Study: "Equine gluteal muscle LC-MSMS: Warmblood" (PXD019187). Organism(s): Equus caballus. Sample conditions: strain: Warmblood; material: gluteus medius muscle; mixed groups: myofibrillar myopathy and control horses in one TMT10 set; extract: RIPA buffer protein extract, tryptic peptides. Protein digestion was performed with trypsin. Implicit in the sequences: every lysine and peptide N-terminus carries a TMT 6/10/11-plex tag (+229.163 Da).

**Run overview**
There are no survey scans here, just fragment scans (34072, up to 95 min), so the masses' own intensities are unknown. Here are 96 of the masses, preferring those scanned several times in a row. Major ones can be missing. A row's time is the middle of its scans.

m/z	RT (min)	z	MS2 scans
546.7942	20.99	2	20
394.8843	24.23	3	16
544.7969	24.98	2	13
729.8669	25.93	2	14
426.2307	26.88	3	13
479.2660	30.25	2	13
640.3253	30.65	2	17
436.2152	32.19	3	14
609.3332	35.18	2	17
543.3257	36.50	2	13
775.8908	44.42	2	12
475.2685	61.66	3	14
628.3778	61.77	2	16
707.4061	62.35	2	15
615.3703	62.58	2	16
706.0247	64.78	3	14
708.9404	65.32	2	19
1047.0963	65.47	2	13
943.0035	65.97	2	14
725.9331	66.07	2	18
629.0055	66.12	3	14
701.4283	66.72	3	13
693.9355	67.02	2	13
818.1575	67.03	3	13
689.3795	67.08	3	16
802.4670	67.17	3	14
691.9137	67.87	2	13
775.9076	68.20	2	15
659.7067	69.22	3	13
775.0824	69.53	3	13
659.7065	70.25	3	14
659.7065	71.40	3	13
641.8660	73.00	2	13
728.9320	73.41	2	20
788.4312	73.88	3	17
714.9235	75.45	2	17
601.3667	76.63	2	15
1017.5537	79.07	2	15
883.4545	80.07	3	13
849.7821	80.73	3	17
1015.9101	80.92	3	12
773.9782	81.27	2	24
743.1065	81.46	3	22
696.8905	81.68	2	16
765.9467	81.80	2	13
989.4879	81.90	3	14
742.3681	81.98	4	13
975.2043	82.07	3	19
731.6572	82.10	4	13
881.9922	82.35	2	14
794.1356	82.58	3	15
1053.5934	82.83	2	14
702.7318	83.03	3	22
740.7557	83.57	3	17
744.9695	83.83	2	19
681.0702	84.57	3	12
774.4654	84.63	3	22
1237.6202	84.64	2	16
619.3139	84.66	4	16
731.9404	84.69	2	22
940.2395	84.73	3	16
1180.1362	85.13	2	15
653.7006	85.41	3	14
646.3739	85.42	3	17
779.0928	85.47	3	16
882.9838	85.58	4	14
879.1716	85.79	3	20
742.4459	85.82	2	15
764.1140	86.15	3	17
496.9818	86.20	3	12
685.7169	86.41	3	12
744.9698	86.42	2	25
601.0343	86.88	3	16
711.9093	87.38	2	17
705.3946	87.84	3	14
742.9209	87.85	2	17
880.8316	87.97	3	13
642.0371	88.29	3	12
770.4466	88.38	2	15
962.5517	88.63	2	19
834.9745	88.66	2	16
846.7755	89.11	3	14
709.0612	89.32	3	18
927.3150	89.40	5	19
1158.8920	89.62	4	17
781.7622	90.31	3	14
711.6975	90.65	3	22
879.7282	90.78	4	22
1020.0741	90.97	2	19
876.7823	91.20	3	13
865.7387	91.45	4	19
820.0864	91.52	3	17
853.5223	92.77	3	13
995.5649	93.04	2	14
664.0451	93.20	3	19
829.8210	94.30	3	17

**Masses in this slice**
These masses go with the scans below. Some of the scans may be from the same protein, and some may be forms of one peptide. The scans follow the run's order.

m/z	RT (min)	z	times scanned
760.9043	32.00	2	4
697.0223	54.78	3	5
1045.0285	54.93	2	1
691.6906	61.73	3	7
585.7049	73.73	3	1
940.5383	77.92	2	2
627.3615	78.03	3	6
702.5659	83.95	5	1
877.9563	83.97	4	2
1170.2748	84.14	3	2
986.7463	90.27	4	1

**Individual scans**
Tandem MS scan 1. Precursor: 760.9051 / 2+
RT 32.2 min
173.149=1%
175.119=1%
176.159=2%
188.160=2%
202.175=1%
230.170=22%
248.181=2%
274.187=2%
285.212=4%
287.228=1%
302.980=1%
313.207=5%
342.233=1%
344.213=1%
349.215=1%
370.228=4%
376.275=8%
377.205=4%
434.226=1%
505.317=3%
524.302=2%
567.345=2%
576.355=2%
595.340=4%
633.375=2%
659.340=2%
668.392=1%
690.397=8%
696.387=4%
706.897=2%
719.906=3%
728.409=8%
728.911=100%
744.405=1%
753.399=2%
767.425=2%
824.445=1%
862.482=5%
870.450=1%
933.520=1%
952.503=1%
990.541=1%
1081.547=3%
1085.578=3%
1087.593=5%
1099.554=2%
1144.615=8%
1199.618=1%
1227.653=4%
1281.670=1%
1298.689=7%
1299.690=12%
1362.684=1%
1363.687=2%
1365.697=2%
Ions assigned: y1 (376.275), y2 (505.317), y3 (576.355), y4 (633.375), y5 (690.397), y7 (862.482), y8 (933.520), y9 (990.541), y10 (1087.593), y11 (1144.615), b1 (377.205), b2 (434.226), b5 (659.340), y6-NH3 (744.405), b2-CH4SO (370.228), b4-CH4SO (524.302), b5-CH4SO (595.340), b6-CH4SO (696.387), b7-CH4SO (767.425), b8-CH4SO (824.445), b10-CH4SO (952.503), b11-CH4SO (1081.547), precursor-CH4SO++ (728.911), intact tag (230.170)
Likeliest peptide: M(ox)GPGATAGGAEK, very high, 99%

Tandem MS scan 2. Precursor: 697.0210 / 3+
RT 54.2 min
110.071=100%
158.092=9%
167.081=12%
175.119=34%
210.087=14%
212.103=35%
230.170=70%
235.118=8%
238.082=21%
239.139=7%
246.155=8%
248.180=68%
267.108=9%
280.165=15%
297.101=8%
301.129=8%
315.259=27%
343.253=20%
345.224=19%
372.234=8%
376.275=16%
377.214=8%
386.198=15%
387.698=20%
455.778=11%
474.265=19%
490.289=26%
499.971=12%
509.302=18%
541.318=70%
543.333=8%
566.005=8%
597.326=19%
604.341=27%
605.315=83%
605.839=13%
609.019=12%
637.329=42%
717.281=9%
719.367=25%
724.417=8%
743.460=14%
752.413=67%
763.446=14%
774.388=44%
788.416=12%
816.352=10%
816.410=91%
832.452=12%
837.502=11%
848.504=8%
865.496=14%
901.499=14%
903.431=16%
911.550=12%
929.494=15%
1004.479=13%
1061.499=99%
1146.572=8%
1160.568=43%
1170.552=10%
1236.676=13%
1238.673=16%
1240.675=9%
Ions assigned: y1 (175.119), y2 (246.155), y3 (345.224), y4 (474.265), y5 (637.329), y6 (774.388), y6++ (387.698), y7 (903.431), y8 (1004.479), y9 (1061.499), y10 (1160.568), b1 (343.253), b2 (490.289), b3 (605.315), b5 (816.410), b6 (929.494), y1-NH3 (158.092), b3-CH4SO (541.318), b5-CH4SO (752.413), b6-CH4SO (865.496), a1 (315.259), a5 (788.416), a6 (901.499), internal PN (212.103), internal EH (267.108), internal HY (301.129), immonium H (110.071), intact tag (230.170)
Likeliest peptide: IM(ox)DPNIVGTEHYEVAR, very high, 99%

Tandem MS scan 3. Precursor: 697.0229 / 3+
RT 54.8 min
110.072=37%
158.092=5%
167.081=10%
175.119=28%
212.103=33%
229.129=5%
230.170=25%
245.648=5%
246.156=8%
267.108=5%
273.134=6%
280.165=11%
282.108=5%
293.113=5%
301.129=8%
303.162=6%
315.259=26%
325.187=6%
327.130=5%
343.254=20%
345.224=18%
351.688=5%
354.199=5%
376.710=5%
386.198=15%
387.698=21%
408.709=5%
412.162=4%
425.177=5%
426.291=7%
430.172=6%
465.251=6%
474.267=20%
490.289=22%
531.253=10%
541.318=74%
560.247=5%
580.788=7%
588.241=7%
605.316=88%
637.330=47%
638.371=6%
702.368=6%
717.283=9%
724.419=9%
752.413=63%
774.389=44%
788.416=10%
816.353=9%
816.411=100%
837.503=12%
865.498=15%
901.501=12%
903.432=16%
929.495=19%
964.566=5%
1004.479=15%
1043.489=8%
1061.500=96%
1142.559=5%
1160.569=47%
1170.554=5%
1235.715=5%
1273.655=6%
The same precursor as scan 2. Shared peaks include scan 2's y4, y5, y6, y6++, y7, y8, y9 and y10.
Ions assigned: y1 (175.119), y2 (246.156), y3 (345.224), y4 (474.267), y5 (637.330), y6 (774.389), y6++ (387.698), y7 (903.432), y8 (1004.479), y9 (1061.500), y9++ (531.253), y10 (1160.569), y10++ (580.788), y11 (1273.655), b1 (343.254), b2 (490.289), b3 (605.316), b4 (702.368), b5 (816.411), b6 (929.495), y1-NH3 (158.092), y2-NH3 (229.129), y9-H2O (1043.489), y10-H2O (1142.559), b2-CH4SO (426.291), b3-CH4SO (541.318), b4-CH4SO (638.371), b5-CH4SO (752.413), b6-CH4SO (865.498), b7-CH4SO (964.566), a1 (315.259), a5 (788.416), a6 (901.501), internal PN (212.103), internal EH (267.108), internal HY-CO (273.134), internal YE (293.113), internal HY (301.129), internal PNI (325.187), internal DPN (327.130), internal EHY-H2O (412.162), internal GTEH (425.177), internal EHY (430.172), immonium H (110.072), intact tag (230.170)
Likeliest peptide: IM(ox)DPNIVGTEHYEVAR, very high, 99%

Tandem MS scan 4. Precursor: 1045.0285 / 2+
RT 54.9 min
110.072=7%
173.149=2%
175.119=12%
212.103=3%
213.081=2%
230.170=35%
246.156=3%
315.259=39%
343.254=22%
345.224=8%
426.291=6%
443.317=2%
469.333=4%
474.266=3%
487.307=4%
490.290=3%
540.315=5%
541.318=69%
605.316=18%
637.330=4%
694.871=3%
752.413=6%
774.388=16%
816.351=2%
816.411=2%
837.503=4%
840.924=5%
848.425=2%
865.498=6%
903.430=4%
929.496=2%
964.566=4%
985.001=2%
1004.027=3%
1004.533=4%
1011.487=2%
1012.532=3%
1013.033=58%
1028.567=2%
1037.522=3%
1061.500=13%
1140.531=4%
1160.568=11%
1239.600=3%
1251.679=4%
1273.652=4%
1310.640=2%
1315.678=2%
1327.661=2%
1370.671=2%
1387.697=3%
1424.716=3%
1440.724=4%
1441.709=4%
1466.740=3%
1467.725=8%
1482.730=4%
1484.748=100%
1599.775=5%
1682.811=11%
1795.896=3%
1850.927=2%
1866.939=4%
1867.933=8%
The same neutral mass as scan 2, in a different charge state. The peaks in common include that scan's y2, y3, y4, y5, y6, y7, y9 and y10.
Ions assigned: y1 (175.119), y2 (246.156), y3 (345.224), y4 (474.266), y5 (637.330), y6 (774.388), y7 (903.430), y9 (1061.500), y10 (1160.568), y11 (1273.652), y12 (1387.697), y13 (1484.748), y14 (1599.775), b1 (343.254), b2 (490.290), b3 (605.316), b5 (816.411), b6 (929.496), b7 (1028.567), b10 (1315.678), y12-NH3 (1370.671), y13-H2O (1466.740), y13-NH3 (1467.725), y15-CH4SO (1682.811), b2-CH4SO (426.291), b3-CH4SO (541.318), b5-CH4SO (752.413), b6-CH4SO (865.498), b7-CH4SO (964.566), b10-CH4SO (1251.679), a1 (315.259), precursor-CH4SO++ (1013.033), internal PN (212.103), immonium H (110.072), intact tag (230.170)
Likeliest peptide: IM(ox)DPNIVGTEHYEVAR, very high, 99%

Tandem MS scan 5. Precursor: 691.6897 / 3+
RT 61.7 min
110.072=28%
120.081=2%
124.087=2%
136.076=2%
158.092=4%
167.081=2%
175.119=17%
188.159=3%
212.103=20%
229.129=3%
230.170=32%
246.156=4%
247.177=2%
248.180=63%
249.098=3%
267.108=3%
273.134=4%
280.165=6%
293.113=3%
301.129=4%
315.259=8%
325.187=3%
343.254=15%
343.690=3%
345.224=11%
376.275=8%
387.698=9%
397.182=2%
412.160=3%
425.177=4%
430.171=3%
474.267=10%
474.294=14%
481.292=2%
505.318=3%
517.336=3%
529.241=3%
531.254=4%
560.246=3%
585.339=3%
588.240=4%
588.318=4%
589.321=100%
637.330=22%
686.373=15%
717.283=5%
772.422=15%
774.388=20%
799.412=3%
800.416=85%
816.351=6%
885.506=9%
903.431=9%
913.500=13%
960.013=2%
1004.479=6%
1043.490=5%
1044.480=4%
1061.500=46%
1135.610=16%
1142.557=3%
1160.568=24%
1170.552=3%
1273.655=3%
Compared with scan 2, this peptide measures about 15.99 Da lighter. Recurring here: scan 2's y4, y5, y6, y6++, y7, y8, y9 and y10. Moved by the same mass: scan 2's b2 to 474.294, b3 to 589.321, b5 to 800.416, b6 to 913.500.
Ions assigned: y1 (175.119), y2 (246.156), y3 (345.224), y4 (474.267), y5 (637.330), y6 (774.388), y6++ (387.698), y7 (903.431), y8 (1004.479), y9 (1061.500), y9++ (531.254), y10 (1160.568), y11 (1273.655), b1 (343.254), b2 (474.294), b3 (589.321), b4 (686.373), b5 (800.416), b6 (913.500), y1-NH3 (158.092), y2-NH3 (229.129), y9-H2O (1043.490), y9-NH3 (1044.480), y10-H2O (1142.557), a1 (315.259), a5 (772.422), a6 (885.506), internal PN (212.103), internal EH-H2O (249.098), internal EH (267.108), internal HY-CO (273.134), internal YE (293.113), internal HY (301.129), internal PNI (325.187), internal EHY-H2O (412.160), internal GTEH (425.177), internal EHY (430.171), internal HYEV (529.241), immonium H (110.072), immonium Y (136.076), intact tag (230.170)
Likeliest peptide: IMDPNIVGTEHYEVAR, very high, 99%

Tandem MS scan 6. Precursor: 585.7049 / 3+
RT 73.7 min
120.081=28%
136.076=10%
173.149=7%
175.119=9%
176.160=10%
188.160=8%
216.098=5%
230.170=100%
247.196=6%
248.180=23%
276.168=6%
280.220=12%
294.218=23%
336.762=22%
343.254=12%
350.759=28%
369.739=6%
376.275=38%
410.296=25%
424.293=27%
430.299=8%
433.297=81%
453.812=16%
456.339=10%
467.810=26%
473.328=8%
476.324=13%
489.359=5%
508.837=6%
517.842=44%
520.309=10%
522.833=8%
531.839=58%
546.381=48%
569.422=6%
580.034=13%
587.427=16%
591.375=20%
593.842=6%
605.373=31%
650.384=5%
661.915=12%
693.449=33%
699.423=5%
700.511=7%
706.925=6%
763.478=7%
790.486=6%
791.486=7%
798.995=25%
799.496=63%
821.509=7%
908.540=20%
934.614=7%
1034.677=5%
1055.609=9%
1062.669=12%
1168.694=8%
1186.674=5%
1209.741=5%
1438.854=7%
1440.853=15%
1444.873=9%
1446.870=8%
Ions assigned: y1 (376.275), y2 (433.297), y3 (546.381), y4 (693.449), y7 (1055.609), y8 (1168.694), b1 (587.427), b1++ (294.218), b2 (700.511), b2++ (350.759), b5 (1062.669), b5++ (531.839), b6 (1209.741), b6++ (605.373), b7++ (661.915), b5-H2O++ (522.833), a5 (1034.677), precursor-NH3+++ (580.034), immonium F (120.081), intact tag (230.170)
Likeliest peptide: KLQFSFLGK, moderate, 65%; or KLQFFSLGK, very low, 10%; or another sequence or form, very low, 25%

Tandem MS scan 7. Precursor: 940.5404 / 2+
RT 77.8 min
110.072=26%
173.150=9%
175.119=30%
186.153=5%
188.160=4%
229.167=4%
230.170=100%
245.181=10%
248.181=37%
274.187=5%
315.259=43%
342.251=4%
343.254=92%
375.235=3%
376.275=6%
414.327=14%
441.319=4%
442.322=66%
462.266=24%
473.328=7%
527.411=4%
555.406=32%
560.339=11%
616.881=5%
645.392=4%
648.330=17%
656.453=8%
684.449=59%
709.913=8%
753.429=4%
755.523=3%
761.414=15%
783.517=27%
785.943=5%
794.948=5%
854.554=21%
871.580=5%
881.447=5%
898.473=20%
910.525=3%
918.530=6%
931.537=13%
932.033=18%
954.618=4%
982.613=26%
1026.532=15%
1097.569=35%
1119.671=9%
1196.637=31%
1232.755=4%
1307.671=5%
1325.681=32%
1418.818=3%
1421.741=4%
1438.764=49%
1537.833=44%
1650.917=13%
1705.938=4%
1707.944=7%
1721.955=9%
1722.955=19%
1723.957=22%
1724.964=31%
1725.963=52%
Ions assigned: y1 (175.119), y2 (274.187), y3 (375.235), y4 (462.266), y6 (648.330), y7 (761.414), y8 (898.473), y9 (1026.532), y10 (1097.569), y11 (1196.637), y12 (1325.681), y13 (1438.764), y14 (1537.833), b1 (343.254), b2 (442.322), b3 (555.406), b4 (684.449), b5 (783.517), b6 (854.554), b7 (982.613), b8 (1119.671), b8++ (560.339), b9 (1232.755), b9++ (616.881), b10++ (645.392), b11 (1418.818), b11++ (709.913), b12++ (753.429), y8-NH3 (881.447), y12-H2O (1307.671), y13-NH3 (1421.741), b13-H2O++ (794.948), a1 (315.259), a2 (414.327), a3 (527.411), a4 (656.453), a5 (755.523), a7 (954.618), precursor-H2O++ (931.537), precursor-NH3++ (932.033), immonium H (110.072), intact tag (230.170)
Likeliest peptide: LVLEVAQHLGESTVR, very high, 99%

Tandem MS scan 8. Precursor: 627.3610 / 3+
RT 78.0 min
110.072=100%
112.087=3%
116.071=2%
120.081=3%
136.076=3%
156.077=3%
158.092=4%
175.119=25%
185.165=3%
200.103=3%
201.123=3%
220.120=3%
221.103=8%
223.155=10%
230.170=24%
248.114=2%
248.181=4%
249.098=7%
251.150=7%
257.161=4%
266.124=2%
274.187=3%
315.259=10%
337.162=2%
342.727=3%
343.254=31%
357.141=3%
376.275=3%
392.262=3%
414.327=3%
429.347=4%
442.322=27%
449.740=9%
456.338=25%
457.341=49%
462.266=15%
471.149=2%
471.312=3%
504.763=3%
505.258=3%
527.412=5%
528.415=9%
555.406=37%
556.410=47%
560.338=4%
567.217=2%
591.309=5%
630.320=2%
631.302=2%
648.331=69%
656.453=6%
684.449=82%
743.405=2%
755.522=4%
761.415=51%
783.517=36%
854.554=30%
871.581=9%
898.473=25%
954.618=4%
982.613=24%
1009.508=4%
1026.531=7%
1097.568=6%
The same neutral mass as scan 7, at another charge and at about the same time. Recurring here: that scan's y1, y2, y4, y6, y7, y8, y9 and y10.
Ions assigned: y1 (175.119), y2 (274.187), y4 (462.266), y5 (591.309), y6 (648.331), y7 (761.415), y8 (898.473), y8++ (449.740), y9 (1026.531), y10 (1097.568), b1 (343.254), b2 (442.322), b3 (555.406), b4 (684.449), b5 (783.517), b6 (854.554), b7 (982.613), b8++ (560.338), y1-NH3 (158.092), y2-NH3 (257.161), y6-H2O (630.320), y6-NH3 (631.302), y7-H2O (743.405), y9-NH3 (1009.508), y9-H2O++ (504.763), y9-NH3++ (505.258), a1 (315.259), a2 (414.327), a3 (527.412), a4 (656.453), a5 (755.522), a7 (954.618), internal AQ (200.103), internal TV (201.123), internal HL-CO (223.155), internal HL (251.150), internal QH (266.124), internal AQH (337.162), immonium H (110.072), immonium R-NH3 (112.087), intact tag (230.170)
Likeliest peptide: LVLEVAQHLGESTVR, very high, 99%

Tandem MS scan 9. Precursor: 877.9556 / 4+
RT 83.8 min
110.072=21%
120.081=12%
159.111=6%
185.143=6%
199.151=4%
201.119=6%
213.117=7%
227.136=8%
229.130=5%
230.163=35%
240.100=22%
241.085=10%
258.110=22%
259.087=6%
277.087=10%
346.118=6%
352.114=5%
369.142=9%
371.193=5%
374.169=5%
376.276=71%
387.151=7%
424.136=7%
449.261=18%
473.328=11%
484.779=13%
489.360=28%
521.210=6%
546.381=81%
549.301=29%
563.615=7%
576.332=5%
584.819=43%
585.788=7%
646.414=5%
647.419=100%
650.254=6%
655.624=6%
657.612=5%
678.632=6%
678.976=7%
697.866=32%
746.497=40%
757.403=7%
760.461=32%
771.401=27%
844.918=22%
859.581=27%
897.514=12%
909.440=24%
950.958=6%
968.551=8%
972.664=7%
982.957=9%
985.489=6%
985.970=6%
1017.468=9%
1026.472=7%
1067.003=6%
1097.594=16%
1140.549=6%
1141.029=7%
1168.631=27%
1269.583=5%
Ions assigned: y1 (376.276), y2 (489.360), y3 (546.381), y5 (746.497), y6 (859.581), y7 (972.664), b3 (576.332), b5 (760.461), b6 (897.514), b6++ (449.261), b7 (968.551), b7++ (484.779), b8 (1097.594), b8++ (549.301), b9 (1168.631), b9++ (584.819), b11++ (697.866), b12++ (771.401), b13++ (844.918), b14++ (909.440), b15++ (982.957), b16++ (1026.472), b16-H2O++ (1017.468), b17-H2O++ (1067.003), internal EQ-H2O (240.100), internal EQ (258.110), internal M(ox)E (277.087), internal EQE-H2O (369.142), internal QEI (371.193), internal PEF (374.169), internal EQE (387.151), internal PEFM(ox) (521.210), immonium H (110.072), immonium F (120.081)
Likeliest peptide: QFAAIHAEAPEFM(ox)EM(ox)SVEQEILVTGIK, very high, 99%

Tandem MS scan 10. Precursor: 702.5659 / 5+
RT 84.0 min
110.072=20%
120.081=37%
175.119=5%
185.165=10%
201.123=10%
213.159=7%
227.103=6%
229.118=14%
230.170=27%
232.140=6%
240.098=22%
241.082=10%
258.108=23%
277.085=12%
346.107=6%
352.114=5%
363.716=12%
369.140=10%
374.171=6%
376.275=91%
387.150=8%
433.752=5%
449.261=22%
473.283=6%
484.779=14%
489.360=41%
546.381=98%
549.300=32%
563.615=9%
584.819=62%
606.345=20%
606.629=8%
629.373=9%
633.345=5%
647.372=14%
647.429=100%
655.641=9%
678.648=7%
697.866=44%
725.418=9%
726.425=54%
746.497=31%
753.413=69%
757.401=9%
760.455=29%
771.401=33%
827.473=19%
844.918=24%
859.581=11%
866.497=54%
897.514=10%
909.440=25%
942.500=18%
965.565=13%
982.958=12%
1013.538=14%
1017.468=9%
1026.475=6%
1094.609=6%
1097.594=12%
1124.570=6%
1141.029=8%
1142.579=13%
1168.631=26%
The same neutral mass as scan 9, at another charge and at about the same time. Recurring here: that scan's b14++, b15++, b16++, y1, y2, y3, y5 and y6.
Ions assigned: y1 (376.275), y2 (489.360), y3 (546.381), y4 (647.429), y5 (746.497), y6 (859.581), b4 (647.372), b5 (760.455), b6 (897.514), b6++ (449.261), b7++ (484.779), b8 (1097.594), b8++ (549.300), b9 (1168.631), b9++ (584.819), b10++ (633.345), b11++ (697.866), b12++ (771.401), b13++ (844.918), b14++ (909.440), b15++ (982.958), b16++ (1026.475), b16-H2O++ (1017.468), internal LV-CO (185.165), internal VT (201.123), internal LV (213.159), internal PE (227.103), internal VE (229.118), internal EQ-H2O (240.098), internal EQ (258.108), internal M(ox)E (277.085), internal EQE-H2O (369.140), internal PEF (374.171), internal EQE (387.150), immonium H (110.072), immonium F (120.081), intact tag (230.170)
Likeliest peptide: QFAAIHAEAPEFM(ox)EM(ox)SVEQEILVTGIK, very high, 99%
Likely co-fragmented peptide: AFTGFIVEADTPGVQIGR (3+, m/z 703.05): y1 (175.119), y2 (232.140), y4 (473.283), b4 (606.345), y6 (629.373), y7 (726.425), b5 (753.413), y8 (827.473), b6 (866.497), y9 (942.500), b7 (965.565), y10 (1013.538), b8 (1094.609), y11 (1142.579)

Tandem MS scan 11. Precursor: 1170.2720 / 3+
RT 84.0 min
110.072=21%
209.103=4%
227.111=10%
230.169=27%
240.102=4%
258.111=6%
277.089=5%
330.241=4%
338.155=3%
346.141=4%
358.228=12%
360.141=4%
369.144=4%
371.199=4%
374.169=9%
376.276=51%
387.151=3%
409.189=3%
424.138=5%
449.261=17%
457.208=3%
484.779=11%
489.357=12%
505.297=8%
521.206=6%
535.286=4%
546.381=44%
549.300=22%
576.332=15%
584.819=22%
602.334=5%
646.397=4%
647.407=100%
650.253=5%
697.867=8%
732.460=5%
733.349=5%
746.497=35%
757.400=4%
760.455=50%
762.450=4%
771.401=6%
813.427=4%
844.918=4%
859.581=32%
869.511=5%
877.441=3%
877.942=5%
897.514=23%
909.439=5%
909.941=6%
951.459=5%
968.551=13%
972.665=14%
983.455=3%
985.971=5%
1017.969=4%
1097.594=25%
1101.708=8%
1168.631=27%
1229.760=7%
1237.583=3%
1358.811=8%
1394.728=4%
Same neutral mass as scan 9, at another charge and at about the same time. Recurring here: that scan's b13++, b14++, y1, y2, y3, y5, y6 and y7.
Ions assigned: y1 (376.276), y2 (489.357), y3 (546.381), y5 (746.497), y6 (859.581), y7 (972.665), y8 (1101.708), y9 (1229.760), y10 (1358.811), b1 (358.228), b2 (505.297), b3 (576.332), b5 (760.455), b6 (897.514), b6++ (449.261), b7 (968.551), b7++ (484.779), b8 (1097.594), b8++ (549.300), b9 (1168.631), b9++ (584.819), b11 (1394.728), b11++ (697.867), b12++ (771.401), b13++ (844.918), b14++ (909.439), b16-NH3++ (1017.969), a5 (732.460), internal HA (209.103), internal EQ (258.111), internal PEF (374.169), internal EQE (387.151), internal PEFM(ox) (521.206), internal PEFM(ox)E (650.253), immonium H (110.072), intact tag (230.169), b14++ isotope (909.941)
Likeliest peptide: QFAAIHAEAPEFM(ox)EM(ox)SVEQEILVTGIK, very high, 99%

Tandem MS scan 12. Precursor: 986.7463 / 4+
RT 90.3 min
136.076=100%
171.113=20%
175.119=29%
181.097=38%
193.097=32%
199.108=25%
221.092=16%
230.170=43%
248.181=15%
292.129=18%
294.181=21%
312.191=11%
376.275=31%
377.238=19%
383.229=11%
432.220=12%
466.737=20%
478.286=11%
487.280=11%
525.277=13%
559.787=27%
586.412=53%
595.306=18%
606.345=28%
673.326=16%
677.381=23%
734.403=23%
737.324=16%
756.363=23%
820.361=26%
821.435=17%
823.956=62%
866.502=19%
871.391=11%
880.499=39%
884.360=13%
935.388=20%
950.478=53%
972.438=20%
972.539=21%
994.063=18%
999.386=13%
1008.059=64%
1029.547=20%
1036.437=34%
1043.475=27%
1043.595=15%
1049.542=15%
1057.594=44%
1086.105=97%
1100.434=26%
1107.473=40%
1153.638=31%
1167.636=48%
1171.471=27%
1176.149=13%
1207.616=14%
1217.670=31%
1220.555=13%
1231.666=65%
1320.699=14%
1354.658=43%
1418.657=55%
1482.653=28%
Ions assigned: y1 (175.119), y3 (432.220), y6 (737.324), y7 (884.360), y8 (999.386), y9 (1100.434), y10 (1171.471), y13 (1482.653), b1 (377.238), b2 (478.286), b3 (606.345), b4 (677.381), b5 (734.403), b6 (821.435), b7 (950.478), b8 (1049.542), b10 (1207.616), b11 (1320.699), b14++ (823.956), b15++ (880.499), b17++ (972.539), b18++ (1008.059), b19++ (1057.594), b20++ (1086.105), b21++ (1167.636), b22++ (1231.666), y6-CH4SO (673.326), y7-CH4SO (820.361), y8-CH4SO (935.388), y9-CH4SO (1036.437), y10-CH4SO (1107.473), y11-CH4SO (1220.555), y13-CH4SO (1418.657), internal LG (171.113), internal PT-H2O (181.097), internal GY-CO (193.097), internal PT (199.108), internal GY (221.092), internal YQ (292.129), internal PTL-H2O (294.181), internal PTL (312.191), internal PTLA (383.229), immonium Y (136.076), intact tag (230.170)
Likeliest peptide: FTQAGSEVSALLGRIPSAVGYQPTLATDM(ox)GTM(ox)QER, very high, 99%

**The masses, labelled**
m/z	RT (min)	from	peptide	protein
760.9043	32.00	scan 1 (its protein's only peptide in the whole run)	M(ox)GPGATAGGAEK	RAB1A (rests on one peptide)
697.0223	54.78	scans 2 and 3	IM(ox)DPNIVGTEHYEVAR	ATP5F1B
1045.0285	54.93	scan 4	IM(ox)DPNIVGTEHYEVAR	ATP5F1B
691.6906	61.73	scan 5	IMDPNIVGTEHYEVAR	ATP5F1B
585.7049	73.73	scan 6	KLQFSFLGK (uncertain)	-
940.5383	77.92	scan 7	LVLEVAQHLGESTVR	ATP5F1B
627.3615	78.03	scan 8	LVLEVAQHLGESTVR	ATP5F1B
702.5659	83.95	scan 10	QFAAIHAEAPEFM(ox)EM(ox)SVEQEILVTGIK	ATP5F1B
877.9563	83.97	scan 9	QFAAIHAEAPEFM(ox)EM(ox)SVEQEILVTGIK	ATP5F1B
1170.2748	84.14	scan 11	QFAAIHAEAPEFM(ox)EM(ox)SVEQEILVTGIK	ATP5F1B
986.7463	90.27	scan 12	FTQAGSEVSALLGRIPSAVGYQPTLATDM(ox)GTM(ox)QER	ATP5F1B

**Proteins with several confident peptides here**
- Scans 2, 3, 4, 5, 7, 8, 9, 10, 11 and 12: 4 peptides of ATP synthase subunit beta (ATP5F1B, F6U187). These scans cover residues 95-109, 162-188, 311-345 and 407-422 of its 487 residues.